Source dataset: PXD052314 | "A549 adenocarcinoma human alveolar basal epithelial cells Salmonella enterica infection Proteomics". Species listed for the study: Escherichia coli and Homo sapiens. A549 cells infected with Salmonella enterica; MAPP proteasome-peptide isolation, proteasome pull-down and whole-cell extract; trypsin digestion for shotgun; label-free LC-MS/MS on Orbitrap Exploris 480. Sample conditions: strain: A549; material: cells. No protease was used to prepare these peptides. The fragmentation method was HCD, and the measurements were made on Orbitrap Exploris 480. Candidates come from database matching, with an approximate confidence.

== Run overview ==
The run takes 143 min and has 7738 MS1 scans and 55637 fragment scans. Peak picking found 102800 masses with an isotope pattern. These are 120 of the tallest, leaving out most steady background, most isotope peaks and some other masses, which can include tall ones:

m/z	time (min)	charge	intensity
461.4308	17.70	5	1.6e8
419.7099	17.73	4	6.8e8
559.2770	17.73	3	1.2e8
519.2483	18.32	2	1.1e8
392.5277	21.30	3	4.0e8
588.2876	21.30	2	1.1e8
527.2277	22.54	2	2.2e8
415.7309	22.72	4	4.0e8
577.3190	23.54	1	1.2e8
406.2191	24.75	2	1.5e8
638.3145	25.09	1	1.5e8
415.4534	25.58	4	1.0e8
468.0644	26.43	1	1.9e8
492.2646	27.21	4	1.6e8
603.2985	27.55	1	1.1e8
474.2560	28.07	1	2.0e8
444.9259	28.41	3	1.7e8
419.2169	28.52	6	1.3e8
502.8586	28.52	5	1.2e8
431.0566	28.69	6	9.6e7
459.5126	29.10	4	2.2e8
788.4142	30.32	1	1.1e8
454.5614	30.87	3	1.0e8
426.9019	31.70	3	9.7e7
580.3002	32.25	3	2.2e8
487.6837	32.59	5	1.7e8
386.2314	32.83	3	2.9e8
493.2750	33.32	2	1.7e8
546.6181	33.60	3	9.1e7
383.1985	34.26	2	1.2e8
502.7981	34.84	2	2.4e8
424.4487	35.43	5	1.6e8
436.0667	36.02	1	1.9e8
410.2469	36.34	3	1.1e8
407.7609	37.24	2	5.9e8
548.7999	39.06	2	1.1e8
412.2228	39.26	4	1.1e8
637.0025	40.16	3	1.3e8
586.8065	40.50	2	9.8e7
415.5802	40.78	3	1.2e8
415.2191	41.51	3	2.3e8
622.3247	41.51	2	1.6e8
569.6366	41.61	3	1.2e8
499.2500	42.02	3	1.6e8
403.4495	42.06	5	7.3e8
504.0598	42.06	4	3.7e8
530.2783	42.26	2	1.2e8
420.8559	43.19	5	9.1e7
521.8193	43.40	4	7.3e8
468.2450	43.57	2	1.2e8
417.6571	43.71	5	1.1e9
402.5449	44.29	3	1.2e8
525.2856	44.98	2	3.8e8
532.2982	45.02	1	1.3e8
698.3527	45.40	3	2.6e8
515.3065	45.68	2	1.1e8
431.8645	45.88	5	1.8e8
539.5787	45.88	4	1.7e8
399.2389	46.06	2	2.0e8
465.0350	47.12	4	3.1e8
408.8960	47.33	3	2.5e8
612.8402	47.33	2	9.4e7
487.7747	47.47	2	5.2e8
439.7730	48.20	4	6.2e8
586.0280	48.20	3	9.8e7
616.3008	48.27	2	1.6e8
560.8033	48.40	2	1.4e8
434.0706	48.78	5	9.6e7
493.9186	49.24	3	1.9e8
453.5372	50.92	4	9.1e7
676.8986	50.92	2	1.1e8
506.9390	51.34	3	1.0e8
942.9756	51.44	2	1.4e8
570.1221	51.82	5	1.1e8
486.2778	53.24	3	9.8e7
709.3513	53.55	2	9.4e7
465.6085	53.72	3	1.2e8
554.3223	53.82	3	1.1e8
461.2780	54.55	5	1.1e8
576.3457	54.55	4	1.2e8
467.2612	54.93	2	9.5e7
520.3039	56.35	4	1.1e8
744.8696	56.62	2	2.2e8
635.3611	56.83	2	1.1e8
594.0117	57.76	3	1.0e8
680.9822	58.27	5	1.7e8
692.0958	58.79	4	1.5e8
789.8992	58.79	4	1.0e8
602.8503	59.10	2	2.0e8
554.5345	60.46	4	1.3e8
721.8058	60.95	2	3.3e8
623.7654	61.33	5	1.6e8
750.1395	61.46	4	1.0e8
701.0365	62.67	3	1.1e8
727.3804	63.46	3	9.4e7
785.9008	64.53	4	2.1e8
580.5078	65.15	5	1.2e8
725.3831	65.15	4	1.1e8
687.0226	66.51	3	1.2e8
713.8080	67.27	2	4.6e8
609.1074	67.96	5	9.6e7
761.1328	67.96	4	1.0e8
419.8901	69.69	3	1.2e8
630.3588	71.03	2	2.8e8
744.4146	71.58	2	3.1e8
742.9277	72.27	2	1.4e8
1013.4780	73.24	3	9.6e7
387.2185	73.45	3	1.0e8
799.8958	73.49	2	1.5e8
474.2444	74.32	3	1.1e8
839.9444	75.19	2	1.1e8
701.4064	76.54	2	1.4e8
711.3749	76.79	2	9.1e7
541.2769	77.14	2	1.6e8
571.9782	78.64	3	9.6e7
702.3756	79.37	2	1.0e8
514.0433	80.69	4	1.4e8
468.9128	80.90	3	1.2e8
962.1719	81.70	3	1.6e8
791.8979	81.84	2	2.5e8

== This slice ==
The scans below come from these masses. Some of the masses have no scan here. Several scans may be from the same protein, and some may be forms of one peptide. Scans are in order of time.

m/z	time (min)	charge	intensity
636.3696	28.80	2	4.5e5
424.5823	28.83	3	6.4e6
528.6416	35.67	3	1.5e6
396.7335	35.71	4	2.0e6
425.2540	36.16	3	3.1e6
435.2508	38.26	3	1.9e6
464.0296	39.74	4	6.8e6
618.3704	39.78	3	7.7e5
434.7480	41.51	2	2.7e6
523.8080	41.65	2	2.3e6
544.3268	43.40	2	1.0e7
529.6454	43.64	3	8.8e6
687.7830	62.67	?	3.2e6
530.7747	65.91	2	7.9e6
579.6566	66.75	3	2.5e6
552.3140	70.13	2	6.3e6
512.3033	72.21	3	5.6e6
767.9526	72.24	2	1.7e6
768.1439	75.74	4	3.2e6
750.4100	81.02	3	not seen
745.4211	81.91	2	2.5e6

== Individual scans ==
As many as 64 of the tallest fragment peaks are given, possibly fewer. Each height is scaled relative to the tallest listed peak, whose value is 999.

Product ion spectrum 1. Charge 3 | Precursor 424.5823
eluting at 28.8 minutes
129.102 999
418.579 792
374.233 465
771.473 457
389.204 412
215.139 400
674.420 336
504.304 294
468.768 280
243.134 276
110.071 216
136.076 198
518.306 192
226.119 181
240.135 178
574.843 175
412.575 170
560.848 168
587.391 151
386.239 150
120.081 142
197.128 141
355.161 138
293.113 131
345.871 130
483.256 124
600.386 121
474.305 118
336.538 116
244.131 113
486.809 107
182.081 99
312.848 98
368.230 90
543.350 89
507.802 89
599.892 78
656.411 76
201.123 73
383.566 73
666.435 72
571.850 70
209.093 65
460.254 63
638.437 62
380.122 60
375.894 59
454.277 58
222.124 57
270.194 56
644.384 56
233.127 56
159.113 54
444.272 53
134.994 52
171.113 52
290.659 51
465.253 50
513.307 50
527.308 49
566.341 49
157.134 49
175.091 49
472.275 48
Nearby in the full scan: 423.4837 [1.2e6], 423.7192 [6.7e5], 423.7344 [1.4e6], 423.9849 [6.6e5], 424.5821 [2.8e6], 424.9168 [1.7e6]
Likeliest peptide: EKDKPSLRVIS
Certainty: high
Assigned peaks: 201.123 y2-18, 240.135 b2-18, 290.659 b5-18^2, 355.161 b3-18, 386.239 y7^2, 418.579 precursor-18^3, 454.277 internal PSLR, 468.768 b8-18^2, 474.305 y4, 483.256 b4-18, 507.802 y9^2, 518.306 b9-18^2, 527.308 b9^2, 571.850 y10^2, 574.843 b10-18^2, 587.391 y5, 656.411 y6-18, 666.435 internal PSLRVI, 674.420 y6, 771.473 y7

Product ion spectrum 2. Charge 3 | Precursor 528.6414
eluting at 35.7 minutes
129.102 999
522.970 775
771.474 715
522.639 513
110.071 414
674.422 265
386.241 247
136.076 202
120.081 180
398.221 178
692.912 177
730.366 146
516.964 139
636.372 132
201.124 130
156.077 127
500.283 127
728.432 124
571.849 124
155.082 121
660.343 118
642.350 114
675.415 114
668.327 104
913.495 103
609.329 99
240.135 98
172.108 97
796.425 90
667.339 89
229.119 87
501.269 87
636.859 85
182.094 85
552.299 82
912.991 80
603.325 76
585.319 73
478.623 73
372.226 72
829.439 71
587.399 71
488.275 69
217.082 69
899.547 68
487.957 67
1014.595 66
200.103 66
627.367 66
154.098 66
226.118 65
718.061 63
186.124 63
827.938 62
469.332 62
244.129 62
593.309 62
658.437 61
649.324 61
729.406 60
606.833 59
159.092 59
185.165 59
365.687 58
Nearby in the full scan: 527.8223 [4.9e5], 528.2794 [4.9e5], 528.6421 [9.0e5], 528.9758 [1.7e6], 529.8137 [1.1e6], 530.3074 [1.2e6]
Compared with scan 1, the neutral mass is about 312.18 Da heavier. Shared peaks include scan 1's y6, y7, y7^2 and y10^2.
Likeliest peptide: QALEKDKPSLRVIS
Certainty: high
Assigned peaks: 172.108 a2, 182.094 b2-18, 200.103 b2, 201.124 y2-18, 244.129 internal KD, 372.226 internal KDK, 386.241 y7^2, 398.221 b7-18^2, 501.269 internal EKDK, 522.639 precursor-18^3, 522.970 precursor-17^3, 571.849 y10^2, 627.367 y11-18^2, 636.372 y11^2, 667.339 b6-18, 668.327 b6-17, 674.422 y6, 692.912 y12^2, 728.432 y13^2, 771.474 y7, 796.425 b7-17, 1014.595 y9

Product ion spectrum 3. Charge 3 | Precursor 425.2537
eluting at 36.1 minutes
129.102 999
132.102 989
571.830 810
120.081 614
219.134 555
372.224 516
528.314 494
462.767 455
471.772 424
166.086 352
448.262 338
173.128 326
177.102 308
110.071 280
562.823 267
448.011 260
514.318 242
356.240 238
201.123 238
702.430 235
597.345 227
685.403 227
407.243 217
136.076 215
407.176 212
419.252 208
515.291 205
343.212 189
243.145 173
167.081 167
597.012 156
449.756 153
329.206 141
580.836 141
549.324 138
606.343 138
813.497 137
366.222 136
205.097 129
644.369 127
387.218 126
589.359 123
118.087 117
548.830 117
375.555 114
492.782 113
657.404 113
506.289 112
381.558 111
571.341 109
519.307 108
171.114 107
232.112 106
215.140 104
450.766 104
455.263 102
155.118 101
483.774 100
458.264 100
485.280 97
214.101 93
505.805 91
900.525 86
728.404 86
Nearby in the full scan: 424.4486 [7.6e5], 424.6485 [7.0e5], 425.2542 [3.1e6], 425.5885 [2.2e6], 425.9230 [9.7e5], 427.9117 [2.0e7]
Likeliest peptide: RAKESLKELSL
Certainty: high
Assigned peaks: 132.102 y1, 201.123 y2-18, 219.134 y2, 243.145 b4^2, 343.212 y6-17^2, 356.240 b3, 419.252 precursor-18^3, 458.264 internal KESL, 462.767 b8-18^2, 471.772 b8^2, 485.280 b4, 515.291 y9-17^2, 519.307 b9-18^2, 528.314 b9^2, 562.823 b10-18^2, 571.341 y5-18, 571.830 b10^2, 589.359 y5, 657.404 a6, 685.403 b6, 813.497 b7

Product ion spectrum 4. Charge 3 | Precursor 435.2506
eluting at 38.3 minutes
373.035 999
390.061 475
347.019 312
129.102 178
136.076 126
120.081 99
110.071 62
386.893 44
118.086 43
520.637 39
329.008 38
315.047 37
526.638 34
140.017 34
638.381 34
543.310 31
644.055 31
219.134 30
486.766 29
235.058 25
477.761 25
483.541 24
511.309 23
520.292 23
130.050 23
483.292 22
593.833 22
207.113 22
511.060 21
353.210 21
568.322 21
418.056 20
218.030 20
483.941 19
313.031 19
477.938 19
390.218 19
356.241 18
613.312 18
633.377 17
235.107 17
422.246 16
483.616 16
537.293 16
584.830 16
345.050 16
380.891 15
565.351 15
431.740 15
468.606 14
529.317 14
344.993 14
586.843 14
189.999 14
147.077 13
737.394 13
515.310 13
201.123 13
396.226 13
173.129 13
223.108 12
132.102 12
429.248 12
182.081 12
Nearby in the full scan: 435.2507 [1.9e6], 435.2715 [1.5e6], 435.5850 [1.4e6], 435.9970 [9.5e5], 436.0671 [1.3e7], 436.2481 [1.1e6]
Likeliest peptide: RAKPDFKELTV
Certainty: fairly high
Assigned peaks: 118.086 y1, 120.081 Imm-F, 201.123 y2-18, 219.134 y2, 356.241 b3, 422.246 b7^2, 429.248 precursor-18^3, 477.761 b8-18^2, 486.766 b8^2, 543.310 b9^2, 568.322 b5, 584.830 b10-18^2, 593.833 b10^2

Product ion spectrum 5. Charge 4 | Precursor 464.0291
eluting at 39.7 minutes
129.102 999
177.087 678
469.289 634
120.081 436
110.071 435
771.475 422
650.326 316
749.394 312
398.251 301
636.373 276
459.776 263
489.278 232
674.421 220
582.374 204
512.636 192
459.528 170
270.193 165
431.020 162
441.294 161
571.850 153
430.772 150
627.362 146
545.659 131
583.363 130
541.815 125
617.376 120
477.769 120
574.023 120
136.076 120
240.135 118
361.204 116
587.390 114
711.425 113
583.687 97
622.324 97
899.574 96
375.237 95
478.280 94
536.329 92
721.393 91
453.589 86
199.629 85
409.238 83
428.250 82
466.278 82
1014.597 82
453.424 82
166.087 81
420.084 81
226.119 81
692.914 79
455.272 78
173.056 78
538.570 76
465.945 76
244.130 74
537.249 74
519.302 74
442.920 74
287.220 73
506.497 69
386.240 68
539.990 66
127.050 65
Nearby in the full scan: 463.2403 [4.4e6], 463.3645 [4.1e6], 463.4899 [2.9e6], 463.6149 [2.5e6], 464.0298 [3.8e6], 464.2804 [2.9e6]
Relative to scan 2, this peptide measures about 269.18 Da heavier. Shared peaks include scan 2's y6, y7, y7^2, y9, y10^2, y11^2 and y12^2. Moved by the same mass: that scan's b2 to 469.289 (b4 here).
Likeliest peptide: RLQALEKDKPSLRVIS
Certainty: high
Assigned peaks: 199.629 b3^2, 270.193 b2, 386.240 y7^2, 398.251 b3, 441.294 a4, 459.528 precursor-18^4, 459.776 precursor-17^4, 469.289 b4, 477.769 b8^2, 512.636 b13^3, 541.815 b9^2, 545.659 b14^3, 571.850 y10^2, 582.374 b5, 583.363 b15^3, 587.390 y5, 627.362 y11-18^2, 636.373 y11^2, 674.421 y6, 692.914 y12^2, 711.425 b6, 771.475 y7, 899.574 y8, 1014.597 y9

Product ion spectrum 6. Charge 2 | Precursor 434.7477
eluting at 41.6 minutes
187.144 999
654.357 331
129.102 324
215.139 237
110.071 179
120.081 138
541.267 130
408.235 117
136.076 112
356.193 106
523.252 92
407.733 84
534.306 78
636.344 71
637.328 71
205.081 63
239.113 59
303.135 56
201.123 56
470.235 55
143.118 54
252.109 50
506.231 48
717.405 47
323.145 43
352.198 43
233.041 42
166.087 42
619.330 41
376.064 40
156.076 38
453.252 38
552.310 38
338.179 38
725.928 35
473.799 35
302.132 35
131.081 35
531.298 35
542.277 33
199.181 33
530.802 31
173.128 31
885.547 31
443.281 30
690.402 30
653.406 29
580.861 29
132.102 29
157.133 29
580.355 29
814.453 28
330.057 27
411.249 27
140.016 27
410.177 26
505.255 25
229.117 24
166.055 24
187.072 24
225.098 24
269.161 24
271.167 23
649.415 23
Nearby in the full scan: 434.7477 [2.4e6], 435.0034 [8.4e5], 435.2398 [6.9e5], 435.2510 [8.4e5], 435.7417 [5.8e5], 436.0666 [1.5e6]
Likeliest peptide: TLLANHSL
Certainty: fairly high
Assigned peaks: 110.071 Imm-H, 132.102 y1, 187.144 a2, 201.123 y2-18, 215.139 b2, 225.098 internal HS, 252.109 internal NH, 323.145 internal ANH, 338.179 y3-18, 356.193 y3, 410.177 internal ANHS, 470.235 y4, 541.267 y5, 636.344 y6-18, 637.328 y6-17, 654.357 y6

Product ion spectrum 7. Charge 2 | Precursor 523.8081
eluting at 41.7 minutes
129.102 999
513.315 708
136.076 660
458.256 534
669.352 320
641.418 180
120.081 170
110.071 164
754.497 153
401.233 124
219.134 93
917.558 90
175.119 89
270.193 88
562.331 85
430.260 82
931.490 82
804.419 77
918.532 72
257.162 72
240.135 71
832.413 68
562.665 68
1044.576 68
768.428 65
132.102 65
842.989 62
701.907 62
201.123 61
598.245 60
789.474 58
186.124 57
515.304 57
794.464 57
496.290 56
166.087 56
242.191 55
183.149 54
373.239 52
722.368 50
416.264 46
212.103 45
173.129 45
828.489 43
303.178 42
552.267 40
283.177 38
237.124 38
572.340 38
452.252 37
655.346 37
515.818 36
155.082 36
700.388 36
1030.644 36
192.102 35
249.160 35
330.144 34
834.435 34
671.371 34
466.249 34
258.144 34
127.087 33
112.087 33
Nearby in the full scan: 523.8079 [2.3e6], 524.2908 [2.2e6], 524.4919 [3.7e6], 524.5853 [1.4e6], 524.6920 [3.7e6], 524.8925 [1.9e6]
Against scan 3, the neutral mass is about 227.14 Da lighter. The peaks in common include scan 3's y1 and y2. Moved by the same mass: that scan's b4 to 258.144 (b2 here), b6 to 458.256 (b4 here).
Likeliest peptide: KESLKELSL
Certainty: fairly high
Assigned peaks: 132.102 y1, 201.123 y2-18, 219.134 y2, 240.135 b2-18, 258.144 b2, 458.256 b4, 515.304 precursor-17^2, 572.340 y5-17, 789.474 y7, 828.489 b7, 918.532 y8
Probably co-isolated: RIMGPNYTPGKKEDLYLKPIQR [z=5] - 175.119 y1, 270.193 b2, 303.178 y2, 401.233 b3, 416.264 y3, 513.315 y4, 669.352 b6, 754.497 y6, 832.413 b7, 917.558 y7, 1030.644 y8

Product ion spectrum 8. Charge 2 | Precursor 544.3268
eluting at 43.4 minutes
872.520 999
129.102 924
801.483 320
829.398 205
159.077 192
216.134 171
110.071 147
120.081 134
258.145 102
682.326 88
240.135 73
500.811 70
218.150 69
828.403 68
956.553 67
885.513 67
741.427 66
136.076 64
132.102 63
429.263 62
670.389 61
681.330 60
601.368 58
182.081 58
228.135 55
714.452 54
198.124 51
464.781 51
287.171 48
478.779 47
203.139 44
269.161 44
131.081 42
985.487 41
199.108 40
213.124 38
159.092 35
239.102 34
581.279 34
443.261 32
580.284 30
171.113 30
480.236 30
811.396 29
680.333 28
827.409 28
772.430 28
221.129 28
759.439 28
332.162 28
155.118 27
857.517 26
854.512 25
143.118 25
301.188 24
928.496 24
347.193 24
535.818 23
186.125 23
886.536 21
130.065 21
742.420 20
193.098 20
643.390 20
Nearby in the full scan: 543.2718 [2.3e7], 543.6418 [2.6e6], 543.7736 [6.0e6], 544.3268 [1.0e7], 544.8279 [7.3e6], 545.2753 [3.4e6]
Likeliest peptide: SKASLRELAL
Certainty: high
Assigned peaks: 131.081 internal AS-28, 132.102 y1, 159.077 internal AS, 198.124 b2-18, 199.108 b2-17, 203.139 y2, 216.134 b2, 269.161 b3-18, 287.171 b3, 301.188 y5^2, 443.261 b8^2, 478.779 b9^2, 500.811 y9^2, 535.818 precursor-17^2, 601.368 y5, 643.390 b6, 714.452 y6, 772.430 b7, 801.483 y7, 854.512 y8-18, 857.517 a8, 872.520 y8, 885.513 b8, 956.553 b9

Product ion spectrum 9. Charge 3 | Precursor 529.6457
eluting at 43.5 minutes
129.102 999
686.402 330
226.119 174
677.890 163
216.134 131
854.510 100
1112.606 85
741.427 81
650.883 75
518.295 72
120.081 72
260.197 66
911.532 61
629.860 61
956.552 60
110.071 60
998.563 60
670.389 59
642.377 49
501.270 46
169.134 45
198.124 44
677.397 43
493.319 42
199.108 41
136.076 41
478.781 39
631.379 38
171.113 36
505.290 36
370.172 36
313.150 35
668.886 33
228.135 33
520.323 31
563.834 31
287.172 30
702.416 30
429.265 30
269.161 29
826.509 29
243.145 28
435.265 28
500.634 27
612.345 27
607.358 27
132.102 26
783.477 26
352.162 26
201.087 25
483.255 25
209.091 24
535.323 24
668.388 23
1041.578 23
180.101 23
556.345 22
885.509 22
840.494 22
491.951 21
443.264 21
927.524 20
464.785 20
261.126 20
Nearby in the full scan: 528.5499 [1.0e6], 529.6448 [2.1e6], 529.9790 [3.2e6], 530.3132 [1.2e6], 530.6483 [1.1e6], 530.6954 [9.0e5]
Relative to scan 8, this peptide measures about 499.28 Da heavier. Recurring here: scan 8's b2, b3, b8, b8^2, b9, b9^2 and y1. Shifted by that mass: scan 8's y2 to 702.416 (y7 here).
Likeliest peptide: SKASLRELALGSNKL
Certainty: high
Assigned peaks: 132.102 y1, 198.124 b2-18, 199.108 b2-17, 216.134 b2, 260.197 y2, 269.161 b3-18, 287.172 b3, 443.264 b8^2, 478.781 b9^2, 500.634 y14^3, 501.270 y5-17, 518.295 y5, 535.323 b10^2, 563.834 b11^2, 631.379 y6, 642.377 y12-17^2, 650.883 y12^2, 677.397 y13-18^2, 677.890 y13-17^2, 686.402 y13^2, 702.416 y7, 885.509 b8, 927.524 y9-17, 956.552 b9

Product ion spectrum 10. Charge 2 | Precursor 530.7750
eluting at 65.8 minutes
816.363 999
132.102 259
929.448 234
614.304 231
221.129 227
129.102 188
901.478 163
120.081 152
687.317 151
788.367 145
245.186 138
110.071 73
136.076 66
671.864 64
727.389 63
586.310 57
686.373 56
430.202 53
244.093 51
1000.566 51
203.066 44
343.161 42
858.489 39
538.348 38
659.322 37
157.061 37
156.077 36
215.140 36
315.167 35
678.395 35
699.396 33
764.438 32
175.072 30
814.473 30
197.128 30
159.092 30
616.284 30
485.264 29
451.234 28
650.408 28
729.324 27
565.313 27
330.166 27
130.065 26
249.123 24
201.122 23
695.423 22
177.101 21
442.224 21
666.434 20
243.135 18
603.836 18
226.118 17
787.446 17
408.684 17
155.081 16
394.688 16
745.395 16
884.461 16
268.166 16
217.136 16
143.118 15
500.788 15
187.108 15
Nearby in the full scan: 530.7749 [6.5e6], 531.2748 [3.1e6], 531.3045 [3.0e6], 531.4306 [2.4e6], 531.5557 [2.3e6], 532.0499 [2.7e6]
Likeliest peptide: SDARWAELL
Certainty: high
Assigned peaks: 132.102 y1, 159.092 Imm-W, 175.072 a2, 203.066 b2, 215.140 internal EL-28, 243.135 internal EL, 245.186 y2, 408.684 b7^2, 430.202 b4, 485.264 internal ARWA, 616.284 b5, 659.322 a6, 687.317 b6, 787.446 y6, 788.367 a7, 816.363 b7, 858.489 y7, 929.448 b8

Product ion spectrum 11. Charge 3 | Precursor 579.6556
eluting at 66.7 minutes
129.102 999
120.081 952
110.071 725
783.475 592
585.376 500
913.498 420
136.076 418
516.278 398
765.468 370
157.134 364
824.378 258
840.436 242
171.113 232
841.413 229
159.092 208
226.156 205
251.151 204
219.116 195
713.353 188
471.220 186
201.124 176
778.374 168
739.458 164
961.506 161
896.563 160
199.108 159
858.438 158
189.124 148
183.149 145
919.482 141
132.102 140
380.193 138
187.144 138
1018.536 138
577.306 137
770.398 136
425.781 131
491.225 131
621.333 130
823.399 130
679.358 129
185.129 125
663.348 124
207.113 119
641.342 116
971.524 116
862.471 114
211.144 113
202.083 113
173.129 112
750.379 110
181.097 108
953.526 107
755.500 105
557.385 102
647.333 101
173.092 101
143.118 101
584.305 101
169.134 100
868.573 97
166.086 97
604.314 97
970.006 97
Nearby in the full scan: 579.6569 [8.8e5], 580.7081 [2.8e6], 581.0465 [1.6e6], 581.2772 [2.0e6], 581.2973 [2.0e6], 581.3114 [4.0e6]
Likeliest peptide: TLRTLPTLQELHLSD
Certainty: fairly high
Assigned peaks: 110.071 Imm-H, 187.144 a2, 380.193 internal ELH, 471.220 y4, 557.385 a5, 584.305 y5, 585.376 b5, 713.353 y6, 765.468 b7-18, 783.475 b7, 823.399 y7-18, 824.378 y7-17, 841.413 y7, 868.573 a8, 896.563 b8

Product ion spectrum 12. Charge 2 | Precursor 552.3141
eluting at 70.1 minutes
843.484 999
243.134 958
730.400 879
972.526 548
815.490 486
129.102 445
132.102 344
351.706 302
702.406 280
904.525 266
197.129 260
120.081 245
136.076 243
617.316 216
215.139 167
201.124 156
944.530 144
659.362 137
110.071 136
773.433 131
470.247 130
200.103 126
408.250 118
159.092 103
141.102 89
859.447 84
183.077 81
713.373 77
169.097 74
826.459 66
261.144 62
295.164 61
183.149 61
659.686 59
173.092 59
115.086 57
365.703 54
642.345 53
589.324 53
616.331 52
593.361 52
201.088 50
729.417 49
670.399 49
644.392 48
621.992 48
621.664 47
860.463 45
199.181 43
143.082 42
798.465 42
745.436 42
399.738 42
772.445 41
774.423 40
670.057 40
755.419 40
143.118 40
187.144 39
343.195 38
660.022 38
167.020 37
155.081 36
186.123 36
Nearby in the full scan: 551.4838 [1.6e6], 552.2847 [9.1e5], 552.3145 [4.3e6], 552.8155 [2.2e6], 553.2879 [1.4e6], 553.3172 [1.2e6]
Likeliest peptide: AQNRFLLEL
Certainty: high
Assigned peaks: 120.081 Imm-F, 132.102 y1, 183.077 b2-17, 200.103 b2, 243.134 y2-18, 261.144 y2, 365.703 b6^2, 470.247 b4, 589.324 a5, 617.316 b5, 702.406 a6, 713.373 b6-17, 730.400 b6, 815.490 a7, 826.459 b7-17, 843.484 b7, 904.525 y7, 944.530 a8, 972.526 b8

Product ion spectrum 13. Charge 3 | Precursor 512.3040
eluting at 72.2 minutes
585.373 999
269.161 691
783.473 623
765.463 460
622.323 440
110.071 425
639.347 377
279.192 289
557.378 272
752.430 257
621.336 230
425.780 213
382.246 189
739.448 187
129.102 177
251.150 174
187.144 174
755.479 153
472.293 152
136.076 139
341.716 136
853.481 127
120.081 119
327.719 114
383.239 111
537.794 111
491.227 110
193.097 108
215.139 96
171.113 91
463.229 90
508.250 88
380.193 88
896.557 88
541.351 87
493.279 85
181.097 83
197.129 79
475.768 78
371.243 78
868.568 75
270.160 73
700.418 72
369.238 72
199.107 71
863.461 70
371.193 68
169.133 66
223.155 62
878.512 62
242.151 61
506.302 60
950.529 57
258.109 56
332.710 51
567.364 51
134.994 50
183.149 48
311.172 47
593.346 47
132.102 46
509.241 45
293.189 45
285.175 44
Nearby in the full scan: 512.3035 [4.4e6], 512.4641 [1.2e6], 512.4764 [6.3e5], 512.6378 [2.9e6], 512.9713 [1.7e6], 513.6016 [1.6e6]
Relative to scan 11, the neutral mass is about 202.05 Da lighter. Shared peaks include that scan's b5, b7 and b8. Moved by the same mass: scan 11's y4 to 269.161 (y2 here), y5 to 382.246 (y3 here), y7 to 639.347 (y5 here).
Likeliest peptide: TLRTLPTLQELHL
Certainty: high
Assigned peaks: 110.071 Imm-H, 132.102 y1, 171.113 internal PT-28, 181.097 internal PT-18, 187.144 a2, 197.129 b2-18, 199.107 internal PT, 215.139 b2, 242.151 internal LQ, 251.150 y2-18, 258.109 internal QE, 269.161 y2, 293.189 b5^2, 311.172 y5-18^2, 332.710 b6-18^2, 341.716 b6^2, 371.193 internal LQE, 371.243 b3, 380.193 internal ELH, 382.246 y3, 383.239 b7-18^2, 472.293 b4, 475.768 y8^2, 493.279 y4-18, 506.302 precursor-18^3, 508.250 internal QELH, 557.378 a5, 567.364 b5-18, 585.373 b5, 621.336 y5-18, 622.323 y5-17, 639.347 y5, 752.430 y6, 755.479 a7, 765.463 b7-18, 783.473 b7, 853.481 y7, 868.568 a8, 896.557 b8, 950.529 y8

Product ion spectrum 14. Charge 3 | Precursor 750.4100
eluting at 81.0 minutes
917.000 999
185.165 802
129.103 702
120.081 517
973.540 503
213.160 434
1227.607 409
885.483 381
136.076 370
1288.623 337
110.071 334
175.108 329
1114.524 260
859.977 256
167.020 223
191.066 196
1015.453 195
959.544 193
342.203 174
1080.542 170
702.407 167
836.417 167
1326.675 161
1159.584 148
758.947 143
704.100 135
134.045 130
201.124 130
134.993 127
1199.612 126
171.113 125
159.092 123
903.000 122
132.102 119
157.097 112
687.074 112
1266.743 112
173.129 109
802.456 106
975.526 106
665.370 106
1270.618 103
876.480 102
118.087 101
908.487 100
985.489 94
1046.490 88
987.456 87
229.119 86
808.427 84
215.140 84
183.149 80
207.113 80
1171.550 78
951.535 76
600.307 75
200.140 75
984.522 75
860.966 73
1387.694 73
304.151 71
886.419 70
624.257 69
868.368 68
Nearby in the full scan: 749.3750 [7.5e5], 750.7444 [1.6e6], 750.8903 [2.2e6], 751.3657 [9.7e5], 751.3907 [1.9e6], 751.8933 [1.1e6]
Likeliest peptide: TLRTLPTLQELHLSDNLLGD
Certainty: high
Assigned peaks: 110.071 Imm-H, 134.045 y1, 191.066 y2, 215.140 b2, 304.151 y3, 702.407 b12^2, 758.947 b13^2, 802.456 b14^2, 859.977 b15^2, 908.487 b16-17^2, 917.000 b16^2, 973.540 b17^2, 1266.743 b11

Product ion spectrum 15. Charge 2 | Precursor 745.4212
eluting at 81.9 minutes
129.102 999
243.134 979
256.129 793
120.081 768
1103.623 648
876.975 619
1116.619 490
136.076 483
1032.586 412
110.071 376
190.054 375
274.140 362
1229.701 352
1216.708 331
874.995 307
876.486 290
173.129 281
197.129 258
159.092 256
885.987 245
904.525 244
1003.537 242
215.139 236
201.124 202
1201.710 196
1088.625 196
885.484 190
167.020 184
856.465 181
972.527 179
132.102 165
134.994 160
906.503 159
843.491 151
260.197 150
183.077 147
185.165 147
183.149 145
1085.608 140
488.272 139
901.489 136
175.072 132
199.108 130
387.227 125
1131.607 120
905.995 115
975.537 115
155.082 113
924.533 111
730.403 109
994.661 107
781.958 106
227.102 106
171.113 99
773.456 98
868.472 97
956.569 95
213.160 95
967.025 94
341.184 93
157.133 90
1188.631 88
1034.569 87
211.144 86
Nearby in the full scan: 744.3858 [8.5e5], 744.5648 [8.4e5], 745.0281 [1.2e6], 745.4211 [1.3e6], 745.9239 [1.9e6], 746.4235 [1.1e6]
Relative to scan 12, the neutral mass is about 386.21 Da heavier. The peaks in common include that scan's y1 and y7. Shifted by that mass: scan 12's b4 to 856.465 (b8 here), b5 to 1003.537 (b9 here), b6 to 1116.619 (b10 here), b7 to 1229.701 (b11 here).
Likeliest peptide: SSVLAQNRFLLEL
Certainty: high
Assigned peaks: 120.081 Imm-F, 132.102 y1, 175.072 b2, 185.165 internal VL-28, 213.160 internal VL, 243.134 y2-18, 256.129 b3-18, 274.140 b3, 387.227 b4, 773.456 y6-17, 856.465 b8, 904.525 y7, 975.537 a9, 1003.537 b9, 1032.586 y8, 1085.608 y9-18, 1088.625 a10, 1103.623 y9, 1116.619 b10, 1201.710 a11, 1216.708 y10, 1229.701 b11

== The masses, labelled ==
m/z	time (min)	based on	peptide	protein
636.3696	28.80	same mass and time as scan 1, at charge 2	EKDKPSLRVIS	RNH1
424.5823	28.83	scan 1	EKDKPSLRVIS	RNH1
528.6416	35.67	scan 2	QALEKDKPSLRVIS	RNH1
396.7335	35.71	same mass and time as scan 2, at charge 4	QALEKDKPSLRVIS	RNH1
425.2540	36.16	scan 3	RAKESLKELSL	RNH1
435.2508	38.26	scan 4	RAKPDFKELTV	RNH1
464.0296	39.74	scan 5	RLQALEKDKPSLRVIS	RNH1
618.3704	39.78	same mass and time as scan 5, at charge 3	RLQALEKDKPSLRVIS	RNH1
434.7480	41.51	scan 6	TLLANHSL	RNH1
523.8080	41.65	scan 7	KESLKELSL	RNH1
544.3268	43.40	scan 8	SKASLRELAL	RNH1
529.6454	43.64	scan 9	SKASLRELALGSNKL	RNH1
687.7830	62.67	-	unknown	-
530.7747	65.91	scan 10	SDARWAELL	RNH1
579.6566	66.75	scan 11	TLRTLPTLQELHLSD	RNH1
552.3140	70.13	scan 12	AQNRFLLEL	RNH1
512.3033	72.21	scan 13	TLRTLPTLQELHL	RNH1
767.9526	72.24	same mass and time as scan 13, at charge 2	TLRTLPTLQELHL	RNH1
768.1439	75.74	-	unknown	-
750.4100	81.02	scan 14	TLRTLPTLQELHLSDNLLGD	RNH1
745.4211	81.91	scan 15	SSVLAQNRFLLEL	RNH1

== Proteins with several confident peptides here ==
- Scans 1, 2, 3, 4, 5, 6, 7, 8, 9, 10, 11, 12, 13, 14 and 15: 15 peptides of Ribonuclease inhibitor (RNH1, P13489). These scans cover residues 16-24, 108-127, 167-177, 225-239, 281-291, 334-346, 393-400 and 446-461 of its 461 residues.